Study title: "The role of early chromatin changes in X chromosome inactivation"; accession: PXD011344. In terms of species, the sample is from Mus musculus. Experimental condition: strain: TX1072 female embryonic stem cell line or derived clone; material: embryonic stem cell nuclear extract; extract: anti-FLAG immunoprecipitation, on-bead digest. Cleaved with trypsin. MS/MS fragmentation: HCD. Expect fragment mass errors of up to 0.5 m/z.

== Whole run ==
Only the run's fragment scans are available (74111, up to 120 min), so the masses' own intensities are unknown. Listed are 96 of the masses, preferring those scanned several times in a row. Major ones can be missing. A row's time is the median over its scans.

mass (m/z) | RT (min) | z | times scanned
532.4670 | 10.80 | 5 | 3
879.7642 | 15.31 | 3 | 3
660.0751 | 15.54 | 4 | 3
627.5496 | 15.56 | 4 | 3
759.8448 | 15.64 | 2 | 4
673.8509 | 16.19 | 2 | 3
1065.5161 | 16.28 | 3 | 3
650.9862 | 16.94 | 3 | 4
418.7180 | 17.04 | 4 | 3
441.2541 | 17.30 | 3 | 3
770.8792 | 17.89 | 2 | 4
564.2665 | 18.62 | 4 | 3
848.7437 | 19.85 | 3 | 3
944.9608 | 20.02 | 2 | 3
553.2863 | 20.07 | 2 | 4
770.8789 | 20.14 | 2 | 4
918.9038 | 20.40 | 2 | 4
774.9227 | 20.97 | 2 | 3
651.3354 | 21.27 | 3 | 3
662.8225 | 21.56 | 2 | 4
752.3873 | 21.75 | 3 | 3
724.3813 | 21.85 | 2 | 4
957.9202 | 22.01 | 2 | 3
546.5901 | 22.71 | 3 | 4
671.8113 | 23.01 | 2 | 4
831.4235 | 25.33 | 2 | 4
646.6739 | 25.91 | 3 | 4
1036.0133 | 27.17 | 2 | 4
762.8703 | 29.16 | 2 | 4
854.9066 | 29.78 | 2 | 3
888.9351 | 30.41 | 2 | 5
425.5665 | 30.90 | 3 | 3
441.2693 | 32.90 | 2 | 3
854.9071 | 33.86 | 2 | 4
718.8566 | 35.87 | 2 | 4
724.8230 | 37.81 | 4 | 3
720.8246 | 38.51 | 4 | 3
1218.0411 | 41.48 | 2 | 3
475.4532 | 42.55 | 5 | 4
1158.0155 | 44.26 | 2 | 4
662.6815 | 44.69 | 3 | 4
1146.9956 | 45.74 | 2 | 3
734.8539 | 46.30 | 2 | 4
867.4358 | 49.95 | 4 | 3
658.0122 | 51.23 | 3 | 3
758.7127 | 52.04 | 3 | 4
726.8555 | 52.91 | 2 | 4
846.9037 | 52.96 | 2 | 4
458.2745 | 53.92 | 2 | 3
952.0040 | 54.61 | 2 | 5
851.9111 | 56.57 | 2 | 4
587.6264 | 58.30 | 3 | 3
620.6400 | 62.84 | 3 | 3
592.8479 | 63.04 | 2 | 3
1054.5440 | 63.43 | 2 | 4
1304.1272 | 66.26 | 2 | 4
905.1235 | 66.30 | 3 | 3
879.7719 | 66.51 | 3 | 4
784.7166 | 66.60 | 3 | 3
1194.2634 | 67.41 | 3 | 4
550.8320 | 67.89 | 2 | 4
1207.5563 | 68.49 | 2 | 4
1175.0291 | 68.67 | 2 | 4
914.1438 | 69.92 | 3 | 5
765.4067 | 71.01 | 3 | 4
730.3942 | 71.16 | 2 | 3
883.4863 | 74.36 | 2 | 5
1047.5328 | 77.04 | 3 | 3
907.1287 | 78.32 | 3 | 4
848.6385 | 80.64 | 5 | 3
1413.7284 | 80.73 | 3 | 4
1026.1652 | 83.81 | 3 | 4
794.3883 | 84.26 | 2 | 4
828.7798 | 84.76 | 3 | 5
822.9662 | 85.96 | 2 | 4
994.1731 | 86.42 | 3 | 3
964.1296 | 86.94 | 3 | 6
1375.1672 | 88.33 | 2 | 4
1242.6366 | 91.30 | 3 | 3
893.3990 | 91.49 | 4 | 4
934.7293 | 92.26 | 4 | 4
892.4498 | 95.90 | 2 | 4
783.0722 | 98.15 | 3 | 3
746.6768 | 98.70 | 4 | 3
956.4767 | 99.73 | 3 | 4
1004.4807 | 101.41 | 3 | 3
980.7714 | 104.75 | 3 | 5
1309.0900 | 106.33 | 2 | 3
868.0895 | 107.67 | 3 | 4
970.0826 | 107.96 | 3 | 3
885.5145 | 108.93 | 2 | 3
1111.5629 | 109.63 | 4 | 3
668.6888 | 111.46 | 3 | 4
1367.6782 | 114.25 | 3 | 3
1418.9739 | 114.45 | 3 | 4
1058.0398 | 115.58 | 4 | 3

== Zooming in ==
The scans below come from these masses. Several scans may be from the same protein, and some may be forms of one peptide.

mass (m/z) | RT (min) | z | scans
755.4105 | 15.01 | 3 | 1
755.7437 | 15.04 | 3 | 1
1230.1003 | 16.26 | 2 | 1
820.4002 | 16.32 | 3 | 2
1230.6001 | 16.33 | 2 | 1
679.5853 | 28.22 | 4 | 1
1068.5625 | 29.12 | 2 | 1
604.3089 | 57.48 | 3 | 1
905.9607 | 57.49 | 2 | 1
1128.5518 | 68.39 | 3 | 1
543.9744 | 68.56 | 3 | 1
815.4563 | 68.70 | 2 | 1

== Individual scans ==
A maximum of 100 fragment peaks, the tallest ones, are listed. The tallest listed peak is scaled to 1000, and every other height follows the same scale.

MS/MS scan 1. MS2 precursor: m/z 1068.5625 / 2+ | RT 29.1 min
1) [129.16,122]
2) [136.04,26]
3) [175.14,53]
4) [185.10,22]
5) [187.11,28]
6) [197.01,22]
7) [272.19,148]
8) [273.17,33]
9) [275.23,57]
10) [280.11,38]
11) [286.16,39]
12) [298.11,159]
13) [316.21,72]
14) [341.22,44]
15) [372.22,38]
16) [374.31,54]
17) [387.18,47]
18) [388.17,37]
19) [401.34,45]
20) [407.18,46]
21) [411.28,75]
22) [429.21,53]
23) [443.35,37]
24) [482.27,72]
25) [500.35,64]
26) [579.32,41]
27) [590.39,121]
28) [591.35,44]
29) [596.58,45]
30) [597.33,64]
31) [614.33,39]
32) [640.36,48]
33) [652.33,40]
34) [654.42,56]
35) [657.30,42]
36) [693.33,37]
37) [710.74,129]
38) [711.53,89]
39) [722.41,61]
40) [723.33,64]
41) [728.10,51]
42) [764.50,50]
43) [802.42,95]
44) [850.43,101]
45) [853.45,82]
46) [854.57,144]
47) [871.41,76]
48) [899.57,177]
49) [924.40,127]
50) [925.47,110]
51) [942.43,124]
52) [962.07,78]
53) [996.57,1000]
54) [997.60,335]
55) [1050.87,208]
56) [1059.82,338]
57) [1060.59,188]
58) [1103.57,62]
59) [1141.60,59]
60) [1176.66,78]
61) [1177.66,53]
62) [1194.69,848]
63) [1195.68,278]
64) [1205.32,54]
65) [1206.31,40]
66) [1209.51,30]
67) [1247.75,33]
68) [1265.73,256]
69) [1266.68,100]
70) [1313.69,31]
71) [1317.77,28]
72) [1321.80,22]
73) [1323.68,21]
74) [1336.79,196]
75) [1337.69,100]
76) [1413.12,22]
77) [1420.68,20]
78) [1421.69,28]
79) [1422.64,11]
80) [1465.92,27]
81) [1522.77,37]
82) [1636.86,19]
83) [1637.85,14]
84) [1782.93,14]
Shortlist: {"LTTLANGEAAPTPPPDSEVKK": "99%"}
From: ATP-dependent RNA helicase DDX18 (Ddx18, Q8K363)
Interpreted peaks: 275.23 (y2+), 374.31 (y3+), 590.39 (y5+), 802.42 (y7+), 899.57 (y8+), 996.57 (y9+), 1194.69 (y11+), 1265.73 (y12+), 1336.79 (y13+), 1465.92 (y14+), 1522.77 (y15+), 1636.86 (y16+), 316.21 (b3+), 429.21 (b4+), 500.35 (b5+), 614.33 (b6+), 871.41 (b9+), 942.43 (b10+), 129.16 (y1-H2O+), 1176.66 (y11-H2O+), 1247.75 (y12-H2O+), 298.11 (b3-H2O+), 411.28 (b4-H2O+), 482.27 (b5-H2O+), 597.33 (b6-NH3+), 654.42 (b7-NH3+), 853.45 (b9-H2O+), 924.40 (b10-H2O+), 1317.77 (b14-NH3+), 187.11 (a2+), 401.34 (a4+), 854.57 (y17++ or b9-NH3+), 1059.82 (parent-H2O++), 591.35 (y5+ isotope), 997.60 (y9+ isotope), 1195.68 (y11+ isotope), 1266.68 (y12+ isotope), 1337.69 (y13+ isotope), 1637.85 (y16+ isotope)

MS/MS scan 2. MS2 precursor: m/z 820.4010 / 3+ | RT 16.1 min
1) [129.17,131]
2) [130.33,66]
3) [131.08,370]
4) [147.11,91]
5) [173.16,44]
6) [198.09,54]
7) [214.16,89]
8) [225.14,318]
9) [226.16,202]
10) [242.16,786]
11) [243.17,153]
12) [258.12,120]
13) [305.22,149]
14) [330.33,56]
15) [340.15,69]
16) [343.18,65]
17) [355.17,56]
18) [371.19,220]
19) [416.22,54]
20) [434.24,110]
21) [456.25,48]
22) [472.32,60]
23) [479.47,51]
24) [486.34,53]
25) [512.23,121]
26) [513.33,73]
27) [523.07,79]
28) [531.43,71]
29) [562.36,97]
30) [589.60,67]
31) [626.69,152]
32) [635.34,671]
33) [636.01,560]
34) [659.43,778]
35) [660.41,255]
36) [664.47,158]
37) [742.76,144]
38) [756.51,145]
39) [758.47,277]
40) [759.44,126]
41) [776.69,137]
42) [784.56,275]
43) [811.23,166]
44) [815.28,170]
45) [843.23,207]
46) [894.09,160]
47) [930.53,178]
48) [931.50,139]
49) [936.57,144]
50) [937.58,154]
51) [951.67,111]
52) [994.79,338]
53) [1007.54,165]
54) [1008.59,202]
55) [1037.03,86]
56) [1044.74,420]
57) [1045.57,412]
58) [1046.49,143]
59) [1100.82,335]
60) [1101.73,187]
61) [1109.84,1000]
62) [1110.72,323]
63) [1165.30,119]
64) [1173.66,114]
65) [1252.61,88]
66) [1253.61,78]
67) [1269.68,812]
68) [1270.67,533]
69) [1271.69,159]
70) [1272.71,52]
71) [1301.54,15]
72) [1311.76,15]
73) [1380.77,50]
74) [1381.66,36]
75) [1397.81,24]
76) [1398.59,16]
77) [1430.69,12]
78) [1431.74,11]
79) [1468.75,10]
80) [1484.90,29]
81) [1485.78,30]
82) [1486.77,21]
Shortlist: {"LQETSDTSLSQPQNGDVPKETGK": "99%"}
From: ATP-dependent RNA helicase DDX18 (Ddx18, Q8K363)
Interpreted peaks: 147.11 (y1+), 305.22 (y3+), 434.24 (y4+), 562.36 (y5+), 659.43 (y6+), 330.33 (y6++), 758.47 (y7+), 930.53 (y9+), 1269.68 (y12+), 635.34 (y12++), 1397.81 (y13+), 1484.90 (y14+), 742.76 (y14++), 843.23 (y16++), 994.79 (y19++), 1109.84 (y21++), 1173.66 (y22++), 242.16 (b2+), 371.19 (b3+), 472.32 (b4+), 129.17 (y1-H2O+), 416.22 (y4-H2O+), 1252.61 (y12-NH3+), 1380.77 (y13-NH3+), 225.14 (b2-NH3+), 756.51 (b14-H2O++), 214.16 (a2+), 343.18 (a3+), 1044.74 (y10+ or y20++), 660.41 (y6+ isotope), 759.44 (y7+ isotope), 1253.61 (y12-NH3+ isotope), 1270.67 (y12+ isotope), 1381.66 (y13-NH3+ isotope), 1485.78 (y14+ isotope)

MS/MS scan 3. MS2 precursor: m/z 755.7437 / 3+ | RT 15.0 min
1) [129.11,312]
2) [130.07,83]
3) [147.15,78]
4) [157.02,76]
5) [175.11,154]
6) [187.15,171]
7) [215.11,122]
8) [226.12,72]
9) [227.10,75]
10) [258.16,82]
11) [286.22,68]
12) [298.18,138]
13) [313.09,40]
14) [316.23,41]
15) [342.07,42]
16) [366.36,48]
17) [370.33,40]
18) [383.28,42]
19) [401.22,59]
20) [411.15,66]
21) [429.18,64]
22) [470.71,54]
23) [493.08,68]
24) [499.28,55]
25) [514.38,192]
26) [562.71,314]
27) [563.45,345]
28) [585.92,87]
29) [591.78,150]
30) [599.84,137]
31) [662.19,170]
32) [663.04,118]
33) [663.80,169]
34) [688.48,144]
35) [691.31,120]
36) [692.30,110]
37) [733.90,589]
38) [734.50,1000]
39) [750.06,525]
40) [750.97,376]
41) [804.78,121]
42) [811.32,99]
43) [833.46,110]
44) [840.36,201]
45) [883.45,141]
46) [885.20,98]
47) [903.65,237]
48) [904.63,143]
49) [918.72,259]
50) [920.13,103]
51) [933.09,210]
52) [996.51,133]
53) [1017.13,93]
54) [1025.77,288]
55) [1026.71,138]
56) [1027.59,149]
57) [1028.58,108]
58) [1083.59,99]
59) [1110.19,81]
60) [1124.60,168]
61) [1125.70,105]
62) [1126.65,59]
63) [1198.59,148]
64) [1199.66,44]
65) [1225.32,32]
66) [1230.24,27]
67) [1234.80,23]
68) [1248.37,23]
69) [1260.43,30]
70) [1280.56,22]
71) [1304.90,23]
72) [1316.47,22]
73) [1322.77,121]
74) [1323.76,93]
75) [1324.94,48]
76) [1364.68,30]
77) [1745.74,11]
Shortlist: {"LTTLANGEAAPTPPPDSEVKKK selected as M+1": "70%", "LTTLAN(+0.98)GEAAPTPPPDSEVKKK": "20%"}
Either deamidation, or the instrument picked a heavier isotope.
From: ATP-dependent RNA helicase DDX18 (Ddx18, Q8K363)
Interpreted peaks (first sequence): 147.15 (y1+), 833.46 (y7+), 1027.59 (y9+), 514.38 (y9++), 1124.60 (y10+), 562.71 (y10++), 1322.77 (y12+), 662.19 (y12++), 883.45 (y17++), 918.72 (y18++), 1025.77 (y20++), 215.11 (b2+), 316.23 (b3+), 429.18 (b4+), 129.11 (y1-H2O+), 258.16 (y2-NH3+), 688.48 (y13-H2O++), 298.18 (b3-H2O+), 411.15 (b4-H2O+), 1745.74 (b18-NH3+), 187.15 (a2+), 1028.58 (y9+ isotope), 1125.70 (y10+ isotope), 1323.76 (y12+ isotope)

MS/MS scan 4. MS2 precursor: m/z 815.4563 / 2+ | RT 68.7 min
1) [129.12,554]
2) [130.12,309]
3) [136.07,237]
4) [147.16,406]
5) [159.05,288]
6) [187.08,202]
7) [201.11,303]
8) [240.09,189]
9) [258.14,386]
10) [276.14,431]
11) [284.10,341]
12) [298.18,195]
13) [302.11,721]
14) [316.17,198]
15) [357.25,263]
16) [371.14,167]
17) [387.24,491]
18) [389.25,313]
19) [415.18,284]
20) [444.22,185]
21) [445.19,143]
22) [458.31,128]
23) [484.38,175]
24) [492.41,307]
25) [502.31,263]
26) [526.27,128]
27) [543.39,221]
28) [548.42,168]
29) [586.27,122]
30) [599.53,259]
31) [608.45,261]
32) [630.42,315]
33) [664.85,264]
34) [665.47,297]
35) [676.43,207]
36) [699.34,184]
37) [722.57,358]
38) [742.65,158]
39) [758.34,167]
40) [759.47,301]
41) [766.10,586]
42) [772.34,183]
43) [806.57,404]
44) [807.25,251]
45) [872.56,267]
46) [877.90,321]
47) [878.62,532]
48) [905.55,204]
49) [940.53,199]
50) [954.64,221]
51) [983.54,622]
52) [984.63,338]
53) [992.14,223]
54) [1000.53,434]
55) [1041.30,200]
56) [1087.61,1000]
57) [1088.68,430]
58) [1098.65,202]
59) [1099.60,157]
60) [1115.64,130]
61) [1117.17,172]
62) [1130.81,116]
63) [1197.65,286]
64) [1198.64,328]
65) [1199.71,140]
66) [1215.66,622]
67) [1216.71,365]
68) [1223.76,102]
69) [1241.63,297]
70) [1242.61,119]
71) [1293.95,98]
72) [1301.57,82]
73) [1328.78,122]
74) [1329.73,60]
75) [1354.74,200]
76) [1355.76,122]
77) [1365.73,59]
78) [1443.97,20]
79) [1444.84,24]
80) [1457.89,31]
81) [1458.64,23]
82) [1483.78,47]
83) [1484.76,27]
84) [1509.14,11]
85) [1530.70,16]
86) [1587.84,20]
Shortlist: {"VSDIQSQLEKLIEK": "99%"}
From: ATP-dependent RNA helicase DDX18 (Ddx18, Q8K363)
Interpreted peaks: 147.16 (y1+), 276.14 (y2+), 389.25 (y3+), 502.31 (y4+), 630.42 (y5+), 759.47 (y6+), 872.56 (y7+), 1087.61 (y9+), 1215.66 (y10+), 608.45 (y10++), 1328.78 (y11+), 664.85 (y11++), 1443.97 (y12+), 722.57 (y12++), 766.10 (y13++), 187.08 (b2+), 302.11 (b3+), 415.18 (b4+), 543.39 (b5+), 758.34 (b7+), 1241.63 (b11+), 1354.74 (b12+), 1483.78 (b13+), 129.12 (y1-H2O+), 258.14 (y2-H2O+), 371.14 (y3-H2O+), 484.38 (y4-H2O+), 1197.65 (y10-H2O+), 599.53 (y10-H2O++), 284.10 (b3-H2O+), 526.27 (b5-NH3+), 159.05 (a2+), 387.24 (a4+), 1000.53 (y8+ or b9+), 806.57 (parent-H2O++), 1088.68 (y9+ isotope), 1216.71 (y10+ isotope), 1242.61 (b11+ isotope), 1329.73 (y11+ isotope), 1355.76 (b12+ isotope), 1484.76 (b13+ isotope)

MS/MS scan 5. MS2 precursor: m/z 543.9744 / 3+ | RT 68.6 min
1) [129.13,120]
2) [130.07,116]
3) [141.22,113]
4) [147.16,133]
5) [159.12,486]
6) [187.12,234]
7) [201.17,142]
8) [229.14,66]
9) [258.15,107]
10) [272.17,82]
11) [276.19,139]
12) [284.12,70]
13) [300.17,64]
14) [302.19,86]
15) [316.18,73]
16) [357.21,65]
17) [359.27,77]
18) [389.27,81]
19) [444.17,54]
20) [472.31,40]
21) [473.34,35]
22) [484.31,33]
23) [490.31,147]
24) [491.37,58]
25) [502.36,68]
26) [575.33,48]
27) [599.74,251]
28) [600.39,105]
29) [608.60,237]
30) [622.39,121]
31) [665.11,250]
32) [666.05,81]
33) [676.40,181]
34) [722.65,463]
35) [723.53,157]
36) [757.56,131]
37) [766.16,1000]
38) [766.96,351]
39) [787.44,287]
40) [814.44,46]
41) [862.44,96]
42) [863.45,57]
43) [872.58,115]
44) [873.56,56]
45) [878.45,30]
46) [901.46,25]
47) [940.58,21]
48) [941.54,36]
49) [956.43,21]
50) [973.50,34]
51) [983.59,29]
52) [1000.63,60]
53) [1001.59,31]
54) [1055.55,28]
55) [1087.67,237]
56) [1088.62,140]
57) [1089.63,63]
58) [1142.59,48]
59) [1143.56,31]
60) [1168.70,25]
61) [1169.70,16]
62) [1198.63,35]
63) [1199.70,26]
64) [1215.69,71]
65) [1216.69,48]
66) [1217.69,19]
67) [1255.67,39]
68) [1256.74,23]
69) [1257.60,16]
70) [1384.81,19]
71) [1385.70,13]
Same neutral mass as scan 4, at another charge and at about the same time. Shared peaks include that scan's y4+, y7+, y9+, y10+, y10++, y11++, y12++ and y13++.
Shortlist: {"VSDIQSQLEKLIEK": "99%"}
From: ATP-dependent RNA helicase DDX18 (Ddx18, Q8K363)
Interpreted peaks: 147.16 (y1+), 276.19 (y2+), 389.27 (y3+), 502.36 (y4+), 872.58 (y7+), 1087.67 (y9+), 1215.69 (y10+), 608.60 (y10++), 665.11 (y11++), 722.65 (y12++), 766.16 (y13++), 187.12 (b2+), 302.19 (b3+), 272.17 (b5++), 129.13 (y1-H2O+), 258.15 (y2-H2O+), 484.31 (y4-H2O+), 284.12 (b3-H2O+), 159.12 (a2+), 873.56 (y7+ isotope), 1088.62 (y9+ isotope), 1216.69 (y10+ isotope)

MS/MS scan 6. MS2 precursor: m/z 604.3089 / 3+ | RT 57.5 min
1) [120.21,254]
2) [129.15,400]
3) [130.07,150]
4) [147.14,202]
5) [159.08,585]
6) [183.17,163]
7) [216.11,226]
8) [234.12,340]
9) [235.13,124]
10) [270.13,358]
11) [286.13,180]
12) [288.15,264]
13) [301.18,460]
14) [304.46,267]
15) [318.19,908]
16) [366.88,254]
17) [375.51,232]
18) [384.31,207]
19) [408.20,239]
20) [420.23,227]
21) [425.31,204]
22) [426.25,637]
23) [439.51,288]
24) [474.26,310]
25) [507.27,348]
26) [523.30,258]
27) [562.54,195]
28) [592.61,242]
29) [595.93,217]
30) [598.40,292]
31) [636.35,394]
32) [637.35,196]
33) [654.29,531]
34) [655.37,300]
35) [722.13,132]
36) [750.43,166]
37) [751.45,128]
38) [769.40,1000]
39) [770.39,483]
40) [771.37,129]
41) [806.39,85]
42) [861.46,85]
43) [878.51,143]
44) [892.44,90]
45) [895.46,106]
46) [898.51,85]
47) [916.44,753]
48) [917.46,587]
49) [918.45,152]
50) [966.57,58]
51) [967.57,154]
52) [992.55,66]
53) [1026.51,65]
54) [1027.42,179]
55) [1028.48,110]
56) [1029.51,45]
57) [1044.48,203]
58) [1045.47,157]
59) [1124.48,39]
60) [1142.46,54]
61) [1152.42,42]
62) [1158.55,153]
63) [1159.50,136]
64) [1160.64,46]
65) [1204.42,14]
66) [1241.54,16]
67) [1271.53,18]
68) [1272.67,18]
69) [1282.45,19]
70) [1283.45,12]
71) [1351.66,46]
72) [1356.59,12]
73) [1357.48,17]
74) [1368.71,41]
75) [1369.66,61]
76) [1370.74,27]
Shortlist: {"QSKVPLNQFDFSWSK": "99%"}
From: ATP-dependent RNA helicase DDX18 (Ddx18, Q8K363)
Interpreted peaks: 147.14 (y1+), 234.12 (y2+), 420.23 (y3+), 507.27 (y4+), 654.29 (y5+), 769.40 (y6+), 916.44 (y7+), 1044.48 (y8+), 1158.55 (y9+), 1271.53 (y10+), 636.35 (y10++), 1368.71 (y11+), 216.11 (b2+), 384.31 (b7++), 895.46 (b8+), 129.15 (y1-H2O+), 1026.51 (y8-H2O+), 1027.42 (y8-NH3+), 1351.66 (y11-NH3+), 425.31 (b4-H2O+), 426.25 (b4-NH3+), 750.43 (b7-NH3+), 878.51 (b8-NH3+), 439.51 (b8-H2O++), 598.40 (parent-H2O+++), 120.21 (immonium F), 159.08 (immonium W), 655.37 (y5+ isotope), 770.39 (y6+ isotope), 1028.48 (y8-NH3+ isotope), 1045.47 (y8+ isotope), 1159.50 (y9+ isotope)

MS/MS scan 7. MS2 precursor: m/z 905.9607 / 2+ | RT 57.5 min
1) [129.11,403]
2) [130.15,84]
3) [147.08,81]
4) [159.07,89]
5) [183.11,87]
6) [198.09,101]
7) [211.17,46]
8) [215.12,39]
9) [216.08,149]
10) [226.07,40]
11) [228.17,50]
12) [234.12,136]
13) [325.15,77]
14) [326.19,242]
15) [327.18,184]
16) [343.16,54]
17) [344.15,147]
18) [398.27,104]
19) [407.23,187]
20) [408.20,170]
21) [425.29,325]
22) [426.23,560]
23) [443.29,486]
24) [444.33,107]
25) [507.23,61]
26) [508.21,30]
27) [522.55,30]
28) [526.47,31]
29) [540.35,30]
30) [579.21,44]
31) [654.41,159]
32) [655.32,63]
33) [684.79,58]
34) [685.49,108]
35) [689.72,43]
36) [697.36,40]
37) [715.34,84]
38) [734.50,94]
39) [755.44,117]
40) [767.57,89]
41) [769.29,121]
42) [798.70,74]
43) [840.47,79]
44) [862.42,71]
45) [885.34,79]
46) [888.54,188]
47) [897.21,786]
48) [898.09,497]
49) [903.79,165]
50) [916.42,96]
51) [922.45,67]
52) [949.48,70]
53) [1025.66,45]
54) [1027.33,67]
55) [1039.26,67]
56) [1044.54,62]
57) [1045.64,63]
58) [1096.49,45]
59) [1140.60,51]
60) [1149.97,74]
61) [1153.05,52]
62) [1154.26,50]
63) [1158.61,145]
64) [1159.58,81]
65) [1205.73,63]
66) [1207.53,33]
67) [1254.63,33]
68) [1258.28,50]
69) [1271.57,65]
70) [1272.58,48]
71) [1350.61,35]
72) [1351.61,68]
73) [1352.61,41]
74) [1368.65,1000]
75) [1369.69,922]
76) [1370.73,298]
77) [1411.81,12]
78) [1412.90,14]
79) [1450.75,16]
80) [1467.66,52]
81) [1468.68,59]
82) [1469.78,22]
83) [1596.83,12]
Same neutral mass as scan 6, in a different charge state and at about the same time. The peaks in common include that scan's y4+, y5+, y6+, y7+, y8+, y9+, y10+ and y11+.
Shortlist: {"QSKVPLNQFDFSWSK": "99%"}
From: ATP-dependent RNA helicase DDX18 (Ddx18, Q8K363)
Interpreted peaks: 147.08 (y1+), 234.12 (y2+), 507.23 (y4+), 654.41 (y5+), 769.29 (y6+), 916.42 (y7+), 1044.54 (y8+), 1158.61 (y9+), 1271.57 (y10+), 1368.65 (y11+), 684.79 (y11++), 1467.66 (y12+), 734.50 (y12++), 216.08 (b2+), 344.15 (b3+), 443.29 (b4+), 540.35 (b5+), 767.57 (b7+), 129.11 (y1-H2O+), 1254.63 (y10-NH3+), 1350.61 (y11-H2O+), 1351.61 (y11-NH3+), 1450.75 (y12-NH3+), 198.09 (b2-H2O+), 326.19 (b3-H2O+), 425.29 (b4-H2O+), 426.23 (b4-NH3+), 1025.66 (b9-NH3+), 1140.60 (b10-NH3+), 897.21 (parent-H2O++), 159.07 (immonium W), 444.33 (b4+ isotope), 655.32 (y5+ isotope), 1159.58 (y9+ isotope), 1272.58 (y10+ isotope), 1352.61 (y11-NH3+ isotope), 1369.69 (y11+ isotope), 1468.68 (y12+ isotope)

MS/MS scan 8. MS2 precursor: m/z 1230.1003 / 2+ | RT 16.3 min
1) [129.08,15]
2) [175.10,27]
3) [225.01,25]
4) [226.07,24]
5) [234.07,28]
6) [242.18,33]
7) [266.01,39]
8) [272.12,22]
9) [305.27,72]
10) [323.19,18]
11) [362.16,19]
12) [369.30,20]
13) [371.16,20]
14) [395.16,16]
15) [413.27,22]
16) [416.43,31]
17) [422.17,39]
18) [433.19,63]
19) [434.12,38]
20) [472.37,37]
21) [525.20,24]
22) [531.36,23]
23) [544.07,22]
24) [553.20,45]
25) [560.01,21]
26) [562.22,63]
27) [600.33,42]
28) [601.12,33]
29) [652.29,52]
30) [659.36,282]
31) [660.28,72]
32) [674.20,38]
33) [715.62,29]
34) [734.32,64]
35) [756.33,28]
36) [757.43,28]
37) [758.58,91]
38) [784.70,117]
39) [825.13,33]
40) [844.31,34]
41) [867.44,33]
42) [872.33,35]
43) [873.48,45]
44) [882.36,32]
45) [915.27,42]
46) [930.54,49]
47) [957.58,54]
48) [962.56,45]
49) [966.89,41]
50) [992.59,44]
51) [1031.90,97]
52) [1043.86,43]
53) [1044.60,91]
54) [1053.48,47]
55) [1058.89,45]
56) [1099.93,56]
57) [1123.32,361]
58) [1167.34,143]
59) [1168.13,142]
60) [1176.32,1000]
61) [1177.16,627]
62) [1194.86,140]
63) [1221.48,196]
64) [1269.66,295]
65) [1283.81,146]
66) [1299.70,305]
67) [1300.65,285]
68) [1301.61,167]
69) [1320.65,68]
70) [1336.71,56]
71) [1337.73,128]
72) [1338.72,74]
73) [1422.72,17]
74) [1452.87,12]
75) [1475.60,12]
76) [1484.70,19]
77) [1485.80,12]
Same neutral mass as scan 2, at another charge and at about the same time. Recurring here: that scan's b3+, b4+, y3+, y5+, y6+, y7+, y9+ and y12+.
Shortlist: {"LQETSDTSLSQPQNGDVPKETGK": "99%"}
From: ATP-dependent RNA helicase DDX18 (Ddx18, Q8K363)
Interpreted peaks: 305.27 (y3+), 562.22 (y5+), 659.36 (y6+), 758.58 (y7+), 873.48 (y8+), 930.54 (y9+), 1044.60 (y10+), 1269.66 (y12+), 242.18 (b2+), 371.16 (b3+), 472.37 (b4+), 674.20 (b6+), 844.31 (b8-H2O+), 957.58 (b9-H2O+), 531.36 (a5+), 660.28 (y6+ isotope)

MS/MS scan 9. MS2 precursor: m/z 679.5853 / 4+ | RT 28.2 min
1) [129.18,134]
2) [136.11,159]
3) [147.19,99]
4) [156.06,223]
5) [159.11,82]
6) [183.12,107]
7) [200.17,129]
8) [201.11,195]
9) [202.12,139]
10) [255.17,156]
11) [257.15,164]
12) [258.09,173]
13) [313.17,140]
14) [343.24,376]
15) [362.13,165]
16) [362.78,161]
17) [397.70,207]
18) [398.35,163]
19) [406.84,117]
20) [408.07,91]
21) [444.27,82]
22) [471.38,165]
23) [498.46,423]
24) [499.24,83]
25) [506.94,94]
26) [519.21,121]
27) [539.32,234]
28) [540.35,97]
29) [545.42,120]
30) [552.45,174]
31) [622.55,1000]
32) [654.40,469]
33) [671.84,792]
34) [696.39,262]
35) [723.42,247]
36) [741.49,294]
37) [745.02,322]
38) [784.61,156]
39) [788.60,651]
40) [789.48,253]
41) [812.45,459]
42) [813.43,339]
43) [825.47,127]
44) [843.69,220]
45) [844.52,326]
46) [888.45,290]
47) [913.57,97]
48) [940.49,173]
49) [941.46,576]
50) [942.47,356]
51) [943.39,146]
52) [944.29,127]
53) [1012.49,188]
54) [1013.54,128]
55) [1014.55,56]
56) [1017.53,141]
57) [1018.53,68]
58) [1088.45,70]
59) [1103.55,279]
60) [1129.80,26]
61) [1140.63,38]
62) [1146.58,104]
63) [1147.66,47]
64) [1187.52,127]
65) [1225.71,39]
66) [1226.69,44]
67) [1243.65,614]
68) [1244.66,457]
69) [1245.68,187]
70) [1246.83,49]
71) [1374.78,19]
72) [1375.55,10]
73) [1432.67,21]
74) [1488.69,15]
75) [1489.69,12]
Shortlist: {"RSVPVDSAEAQSGGMPEETLENGKVK": "99%"}
From: ATP-dependent RNA helicase DDX18 (Ddx18, Q8K363)
Interpreted peaks: 147.19 (y1+), 545.42 (y5+), 1017.53 (y9+), 1146.58 (y10+), 1243.65 (y11+), 622.55 (y11++), 1374.78 (y12+), 1488.69 (y14+), 745.02 (y14++), 788.60 (y15++), 1187.52 (y23++), 343.24 (b3+), 539.32 (b5+), 654.40 (b6+), 741.49 (b7+), 812.45 (b8+), 406.84 (b8++), 941.46 (b9+), 471.38 (b9++), 1012.49 (b10+), 506.94 (b10++), 1140.63 (b11+), 1225.71 (y11-H2O+), 723.42 (b7-H2O+), 129.18 (a1+ or y1-H2O+), 540.35 (b5+ isotope), 942.47 (b9+ isotope), 1013.54 (b10+ isotope), 1018.53 (y9+ isotope), 1147.66 (y10+ isotope), 1244.66 (y11+ isotope), 1489.69 (y14+ isotope)

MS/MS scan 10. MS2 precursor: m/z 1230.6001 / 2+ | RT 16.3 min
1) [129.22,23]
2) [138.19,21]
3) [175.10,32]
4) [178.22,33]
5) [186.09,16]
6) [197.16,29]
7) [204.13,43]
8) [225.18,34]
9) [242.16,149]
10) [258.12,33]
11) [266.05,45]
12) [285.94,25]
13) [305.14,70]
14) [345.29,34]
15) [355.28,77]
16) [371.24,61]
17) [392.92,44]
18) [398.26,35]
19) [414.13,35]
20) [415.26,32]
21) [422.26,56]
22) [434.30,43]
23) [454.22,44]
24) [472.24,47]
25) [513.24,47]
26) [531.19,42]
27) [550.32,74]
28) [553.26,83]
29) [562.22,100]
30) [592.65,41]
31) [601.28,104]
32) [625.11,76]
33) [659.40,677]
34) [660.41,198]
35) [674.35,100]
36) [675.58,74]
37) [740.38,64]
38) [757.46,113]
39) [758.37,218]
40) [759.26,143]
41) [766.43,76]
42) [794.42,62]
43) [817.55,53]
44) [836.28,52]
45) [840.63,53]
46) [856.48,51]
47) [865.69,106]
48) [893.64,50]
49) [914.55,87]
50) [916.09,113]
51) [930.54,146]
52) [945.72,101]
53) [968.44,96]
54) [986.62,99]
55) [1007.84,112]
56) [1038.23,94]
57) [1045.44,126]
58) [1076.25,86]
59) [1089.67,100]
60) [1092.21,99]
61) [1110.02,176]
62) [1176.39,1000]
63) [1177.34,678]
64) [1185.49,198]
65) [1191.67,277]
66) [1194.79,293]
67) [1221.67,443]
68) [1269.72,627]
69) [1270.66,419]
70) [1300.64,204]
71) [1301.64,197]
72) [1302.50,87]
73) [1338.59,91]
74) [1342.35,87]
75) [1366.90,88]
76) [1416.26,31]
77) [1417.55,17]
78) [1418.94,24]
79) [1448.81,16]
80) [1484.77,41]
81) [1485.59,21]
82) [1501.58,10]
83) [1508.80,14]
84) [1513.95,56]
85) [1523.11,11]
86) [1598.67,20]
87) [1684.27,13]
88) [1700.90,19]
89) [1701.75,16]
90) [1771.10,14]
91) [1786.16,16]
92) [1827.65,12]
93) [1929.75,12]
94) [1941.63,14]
Shortlist: {"LQETSDTSLSQPQNGDVPKETGK selected as M+1": "80%", "LQETSDTSLSQPQN(+0.98)GDVPKETGK": "10%", "LQETSDTSLSQ(+0.98)PQNGDVPKETGK": "10%"}
Either deamidation, or the instrument picked a heavier isotope.
From: ATP-dependent RNA helicase DDX18 (Ddx18, Q8K363)
Interpreted peaks (first sequence): 204.13 (y2+), 305.14 (y3+), 434.30 (y4+), 562.22 (y5+), 659.40 (y6+), 930.54 (y9+), 1269.72 (y12+), 1484.77 (y14+), 893.64 (y17++), 1110.02 (y21++), 242.16 (b2+), 371.24 (b3+), 472.24 (b4+), 674.35 (b6+), 1701.75 (b16+), 129.22 (y1-H2O+), 740.38 (y7-H2O+), 856.48 (y8-NH3+), 225.18 (b2-NH3+), 454.22 (b4-H2O+), 757.46 (b7-H2O+), 1045.44 (b10-NH3+), 531.19 (a5+), 758.37 (b7-NH3+ or y7+), 660.41 (y6+ isotope), 1270.66 (y12+ isotope), 1485.59 (y14+ isotope)

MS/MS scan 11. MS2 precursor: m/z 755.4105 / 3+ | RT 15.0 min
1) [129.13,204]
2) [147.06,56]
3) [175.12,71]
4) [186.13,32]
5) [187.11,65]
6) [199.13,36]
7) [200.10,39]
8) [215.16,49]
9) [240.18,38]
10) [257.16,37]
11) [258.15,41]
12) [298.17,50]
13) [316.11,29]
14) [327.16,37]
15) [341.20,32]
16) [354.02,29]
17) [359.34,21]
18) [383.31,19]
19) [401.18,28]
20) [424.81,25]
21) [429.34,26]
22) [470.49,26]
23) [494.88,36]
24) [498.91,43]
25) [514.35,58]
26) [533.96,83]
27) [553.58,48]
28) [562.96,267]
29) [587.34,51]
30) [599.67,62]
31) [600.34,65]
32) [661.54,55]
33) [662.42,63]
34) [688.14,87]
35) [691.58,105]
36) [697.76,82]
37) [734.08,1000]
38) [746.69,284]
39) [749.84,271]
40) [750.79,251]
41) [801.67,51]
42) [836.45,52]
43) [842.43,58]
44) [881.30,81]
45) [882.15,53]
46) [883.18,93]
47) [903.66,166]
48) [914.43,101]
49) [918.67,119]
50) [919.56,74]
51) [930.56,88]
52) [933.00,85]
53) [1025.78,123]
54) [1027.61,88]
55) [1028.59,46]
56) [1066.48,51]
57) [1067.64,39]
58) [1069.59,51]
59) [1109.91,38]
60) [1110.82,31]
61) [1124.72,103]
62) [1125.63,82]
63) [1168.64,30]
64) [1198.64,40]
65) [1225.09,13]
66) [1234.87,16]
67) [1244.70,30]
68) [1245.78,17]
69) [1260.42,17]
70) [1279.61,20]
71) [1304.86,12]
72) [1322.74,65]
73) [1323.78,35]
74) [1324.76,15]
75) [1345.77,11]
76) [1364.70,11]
Compared with scan 1, this peptide measures about 128.10 Da heavier. Shared peaks include that scan's b3+ and b4+. Shifted by that mass: scan 1's y7+ to 930.56 (y8+ here), y8+ to 1027.61 (y9+ here), y9+ to 1124.72 (y10+ here), y11+ to 1322.74 (y12+ here).
Shortlist: {"LTTLANGEAAPTPPPDSEVKKK": "99%"}
From: ATP-dependent RNA helicase DDX18 (Ddx18, Q8K363)
Interpreted peaks: 147.06 (y1+), 930.56 (y8+), 1027.61 (y9+), 514.35 (y9++), 1124.72 (y10+), 562.96 (y10++), 1322.74 (y12+), 697.76 (y13++), 883.18 (y17++), 918.67 (y18++), 1025.78 (y20++), 215.16 (b2+), 316.11 (b3+), 429.34 (b4+), 129.13 (y1-H2O+), 257.16 (y2-H2O+), 258.15 (y2-NH3+), 298.17 (b3-H2O+), 187.11 (a2+), 914.43 (a10+), 749.84 (parent-H2O+++), 1028.59 (y9+ isotope), 1125.63 (y10+ isotope), 1323.78 (y12+ isotope)

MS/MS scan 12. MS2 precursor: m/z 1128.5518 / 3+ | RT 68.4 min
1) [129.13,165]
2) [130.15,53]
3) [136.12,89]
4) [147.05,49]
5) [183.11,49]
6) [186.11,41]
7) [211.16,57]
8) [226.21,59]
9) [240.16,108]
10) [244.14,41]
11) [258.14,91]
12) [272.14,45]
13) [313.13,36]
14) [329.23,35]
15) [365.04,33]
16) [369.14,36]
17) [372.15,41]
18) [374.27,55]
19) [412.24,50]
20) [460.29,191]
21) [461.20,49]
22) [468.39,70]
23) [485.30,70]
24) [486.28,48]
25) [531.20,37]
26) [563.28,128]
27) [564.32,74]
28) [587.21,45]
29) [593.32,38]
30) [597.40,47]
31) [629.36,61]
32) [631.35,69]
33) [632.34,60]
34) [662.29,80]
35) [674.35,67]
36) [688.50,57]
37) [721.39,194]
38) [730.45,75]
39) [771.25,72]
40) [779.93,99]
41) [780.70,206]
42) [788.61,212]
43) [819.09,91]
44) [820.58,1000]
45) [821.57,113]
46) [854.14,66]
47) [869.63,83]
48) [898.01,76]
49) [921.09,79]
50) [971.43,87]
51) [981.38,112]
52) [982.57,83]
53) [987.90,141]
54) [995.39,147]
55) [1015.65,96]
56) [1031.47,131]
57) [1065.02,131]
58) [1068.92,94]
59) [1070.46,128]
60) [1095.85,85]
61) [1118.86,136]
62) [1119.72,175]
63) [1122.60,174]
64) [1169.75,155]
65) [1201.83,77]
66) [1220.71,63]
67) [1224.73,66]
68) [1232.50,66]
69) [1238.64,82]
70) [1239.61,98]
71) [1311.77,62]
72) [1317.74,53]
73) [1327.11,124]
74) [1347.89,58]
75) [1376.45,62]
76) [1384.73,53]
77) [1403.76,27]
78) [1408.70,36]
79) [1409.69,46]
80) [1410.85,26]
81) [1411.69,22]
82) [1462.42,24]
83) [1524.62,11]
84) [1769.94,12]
Shortlist: {"KEPLYVGVDDDKEVATVDGLEQ(+0.98)GYVVCPSEK selected as M+1": "80%", "KEPLYVGVDDDKEVATVDGLEQGYVVCPSEK selected as M+2": "10%"}
Either deamidation, or the instrument picked a heavier isotope.
From: ATP-dependent RNA helicase DDX18 (Ddx18, Q8K363)
Interpreted peaks (first sequence): 147.05 (y1+), 460.29 (y4+), 563.28 (y5+), 662.29 (y6+), 981.38 (y9+), 1239.61 (y11+), 1409.69 (y13+), 1524.62 (y14+), 1327.11 (y25++), 258.14 (b2+), 468.39 (b4+), 631.35 (b5+), 730.45 (b6+), 987.90 (b18++), 1201.83 (b22++), 820.58 (b23+++), 1311.77 (b24++), 1462.42 (b27++), 129.13 (y1-H2O+), 240.16 (b2-H2O+), 869.63 (b8-NH3+), 921.09 (b17-H2O++), 1122.60 (parent-H2O+++), 136.12 (immonium Y), 461.20 (y4+ isotope), 982.57 (y9+ isotope)

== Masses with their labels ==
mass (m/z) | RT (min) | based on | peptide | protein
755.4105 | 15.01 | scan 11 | LTTLANGEAAPTPPPDSEVKKK | Ddx18
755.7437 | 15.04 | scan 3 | LTTLANGEAAPTPPPDSEVKKK selected as M+1 (uncertain) | Ddx18
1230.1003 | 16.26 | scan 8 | LQETSDTSLSQPQNGDVPKETGK | Ddx18
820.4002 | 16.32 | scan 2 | LQETSDTSLSQPQNGDVPKETGK | Ddx18
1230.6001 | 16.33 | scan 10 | LQETSDTSLSQPQNGDVPKETGK selected as M+1 (uncertain) | Ddx18
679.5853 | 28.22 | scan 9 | RSVPVDSAEAQSGGMPEETLENGKVK | Ddx18
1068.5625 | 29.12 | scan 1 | LTTLANGEAAPTPPPDSEVKK | Ddx18
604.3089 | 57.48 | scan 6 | QSKVPLNQFDFSWSK | Ddx18
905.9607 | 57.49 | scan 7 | QSKVPLNQFDFSWSK | Ddx18
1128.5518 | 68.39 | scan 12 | KEPLYVGVDDDKEVATVDGLEQ(+0.98)GYVVCPSEK selected as M+1 (uncertain) | Ddx18
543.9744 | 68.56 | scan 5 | VSDIQSQLEKLIEK | Ddx18
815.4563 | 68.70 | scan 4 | VSDIQSQLEKLIEK | Ddx18

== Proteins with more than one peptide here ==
- Scans 1, 2, 3, 4, 5, 6, 7, 8, 9, 10, 11 and 12: 7 peptides of ATP-dependent RNA helicase DDX18 (Ddx18, Q8K363). These scans cover residues 27-49, 59-84, 90-111, 371-401 and 533-561 of its 660 residues.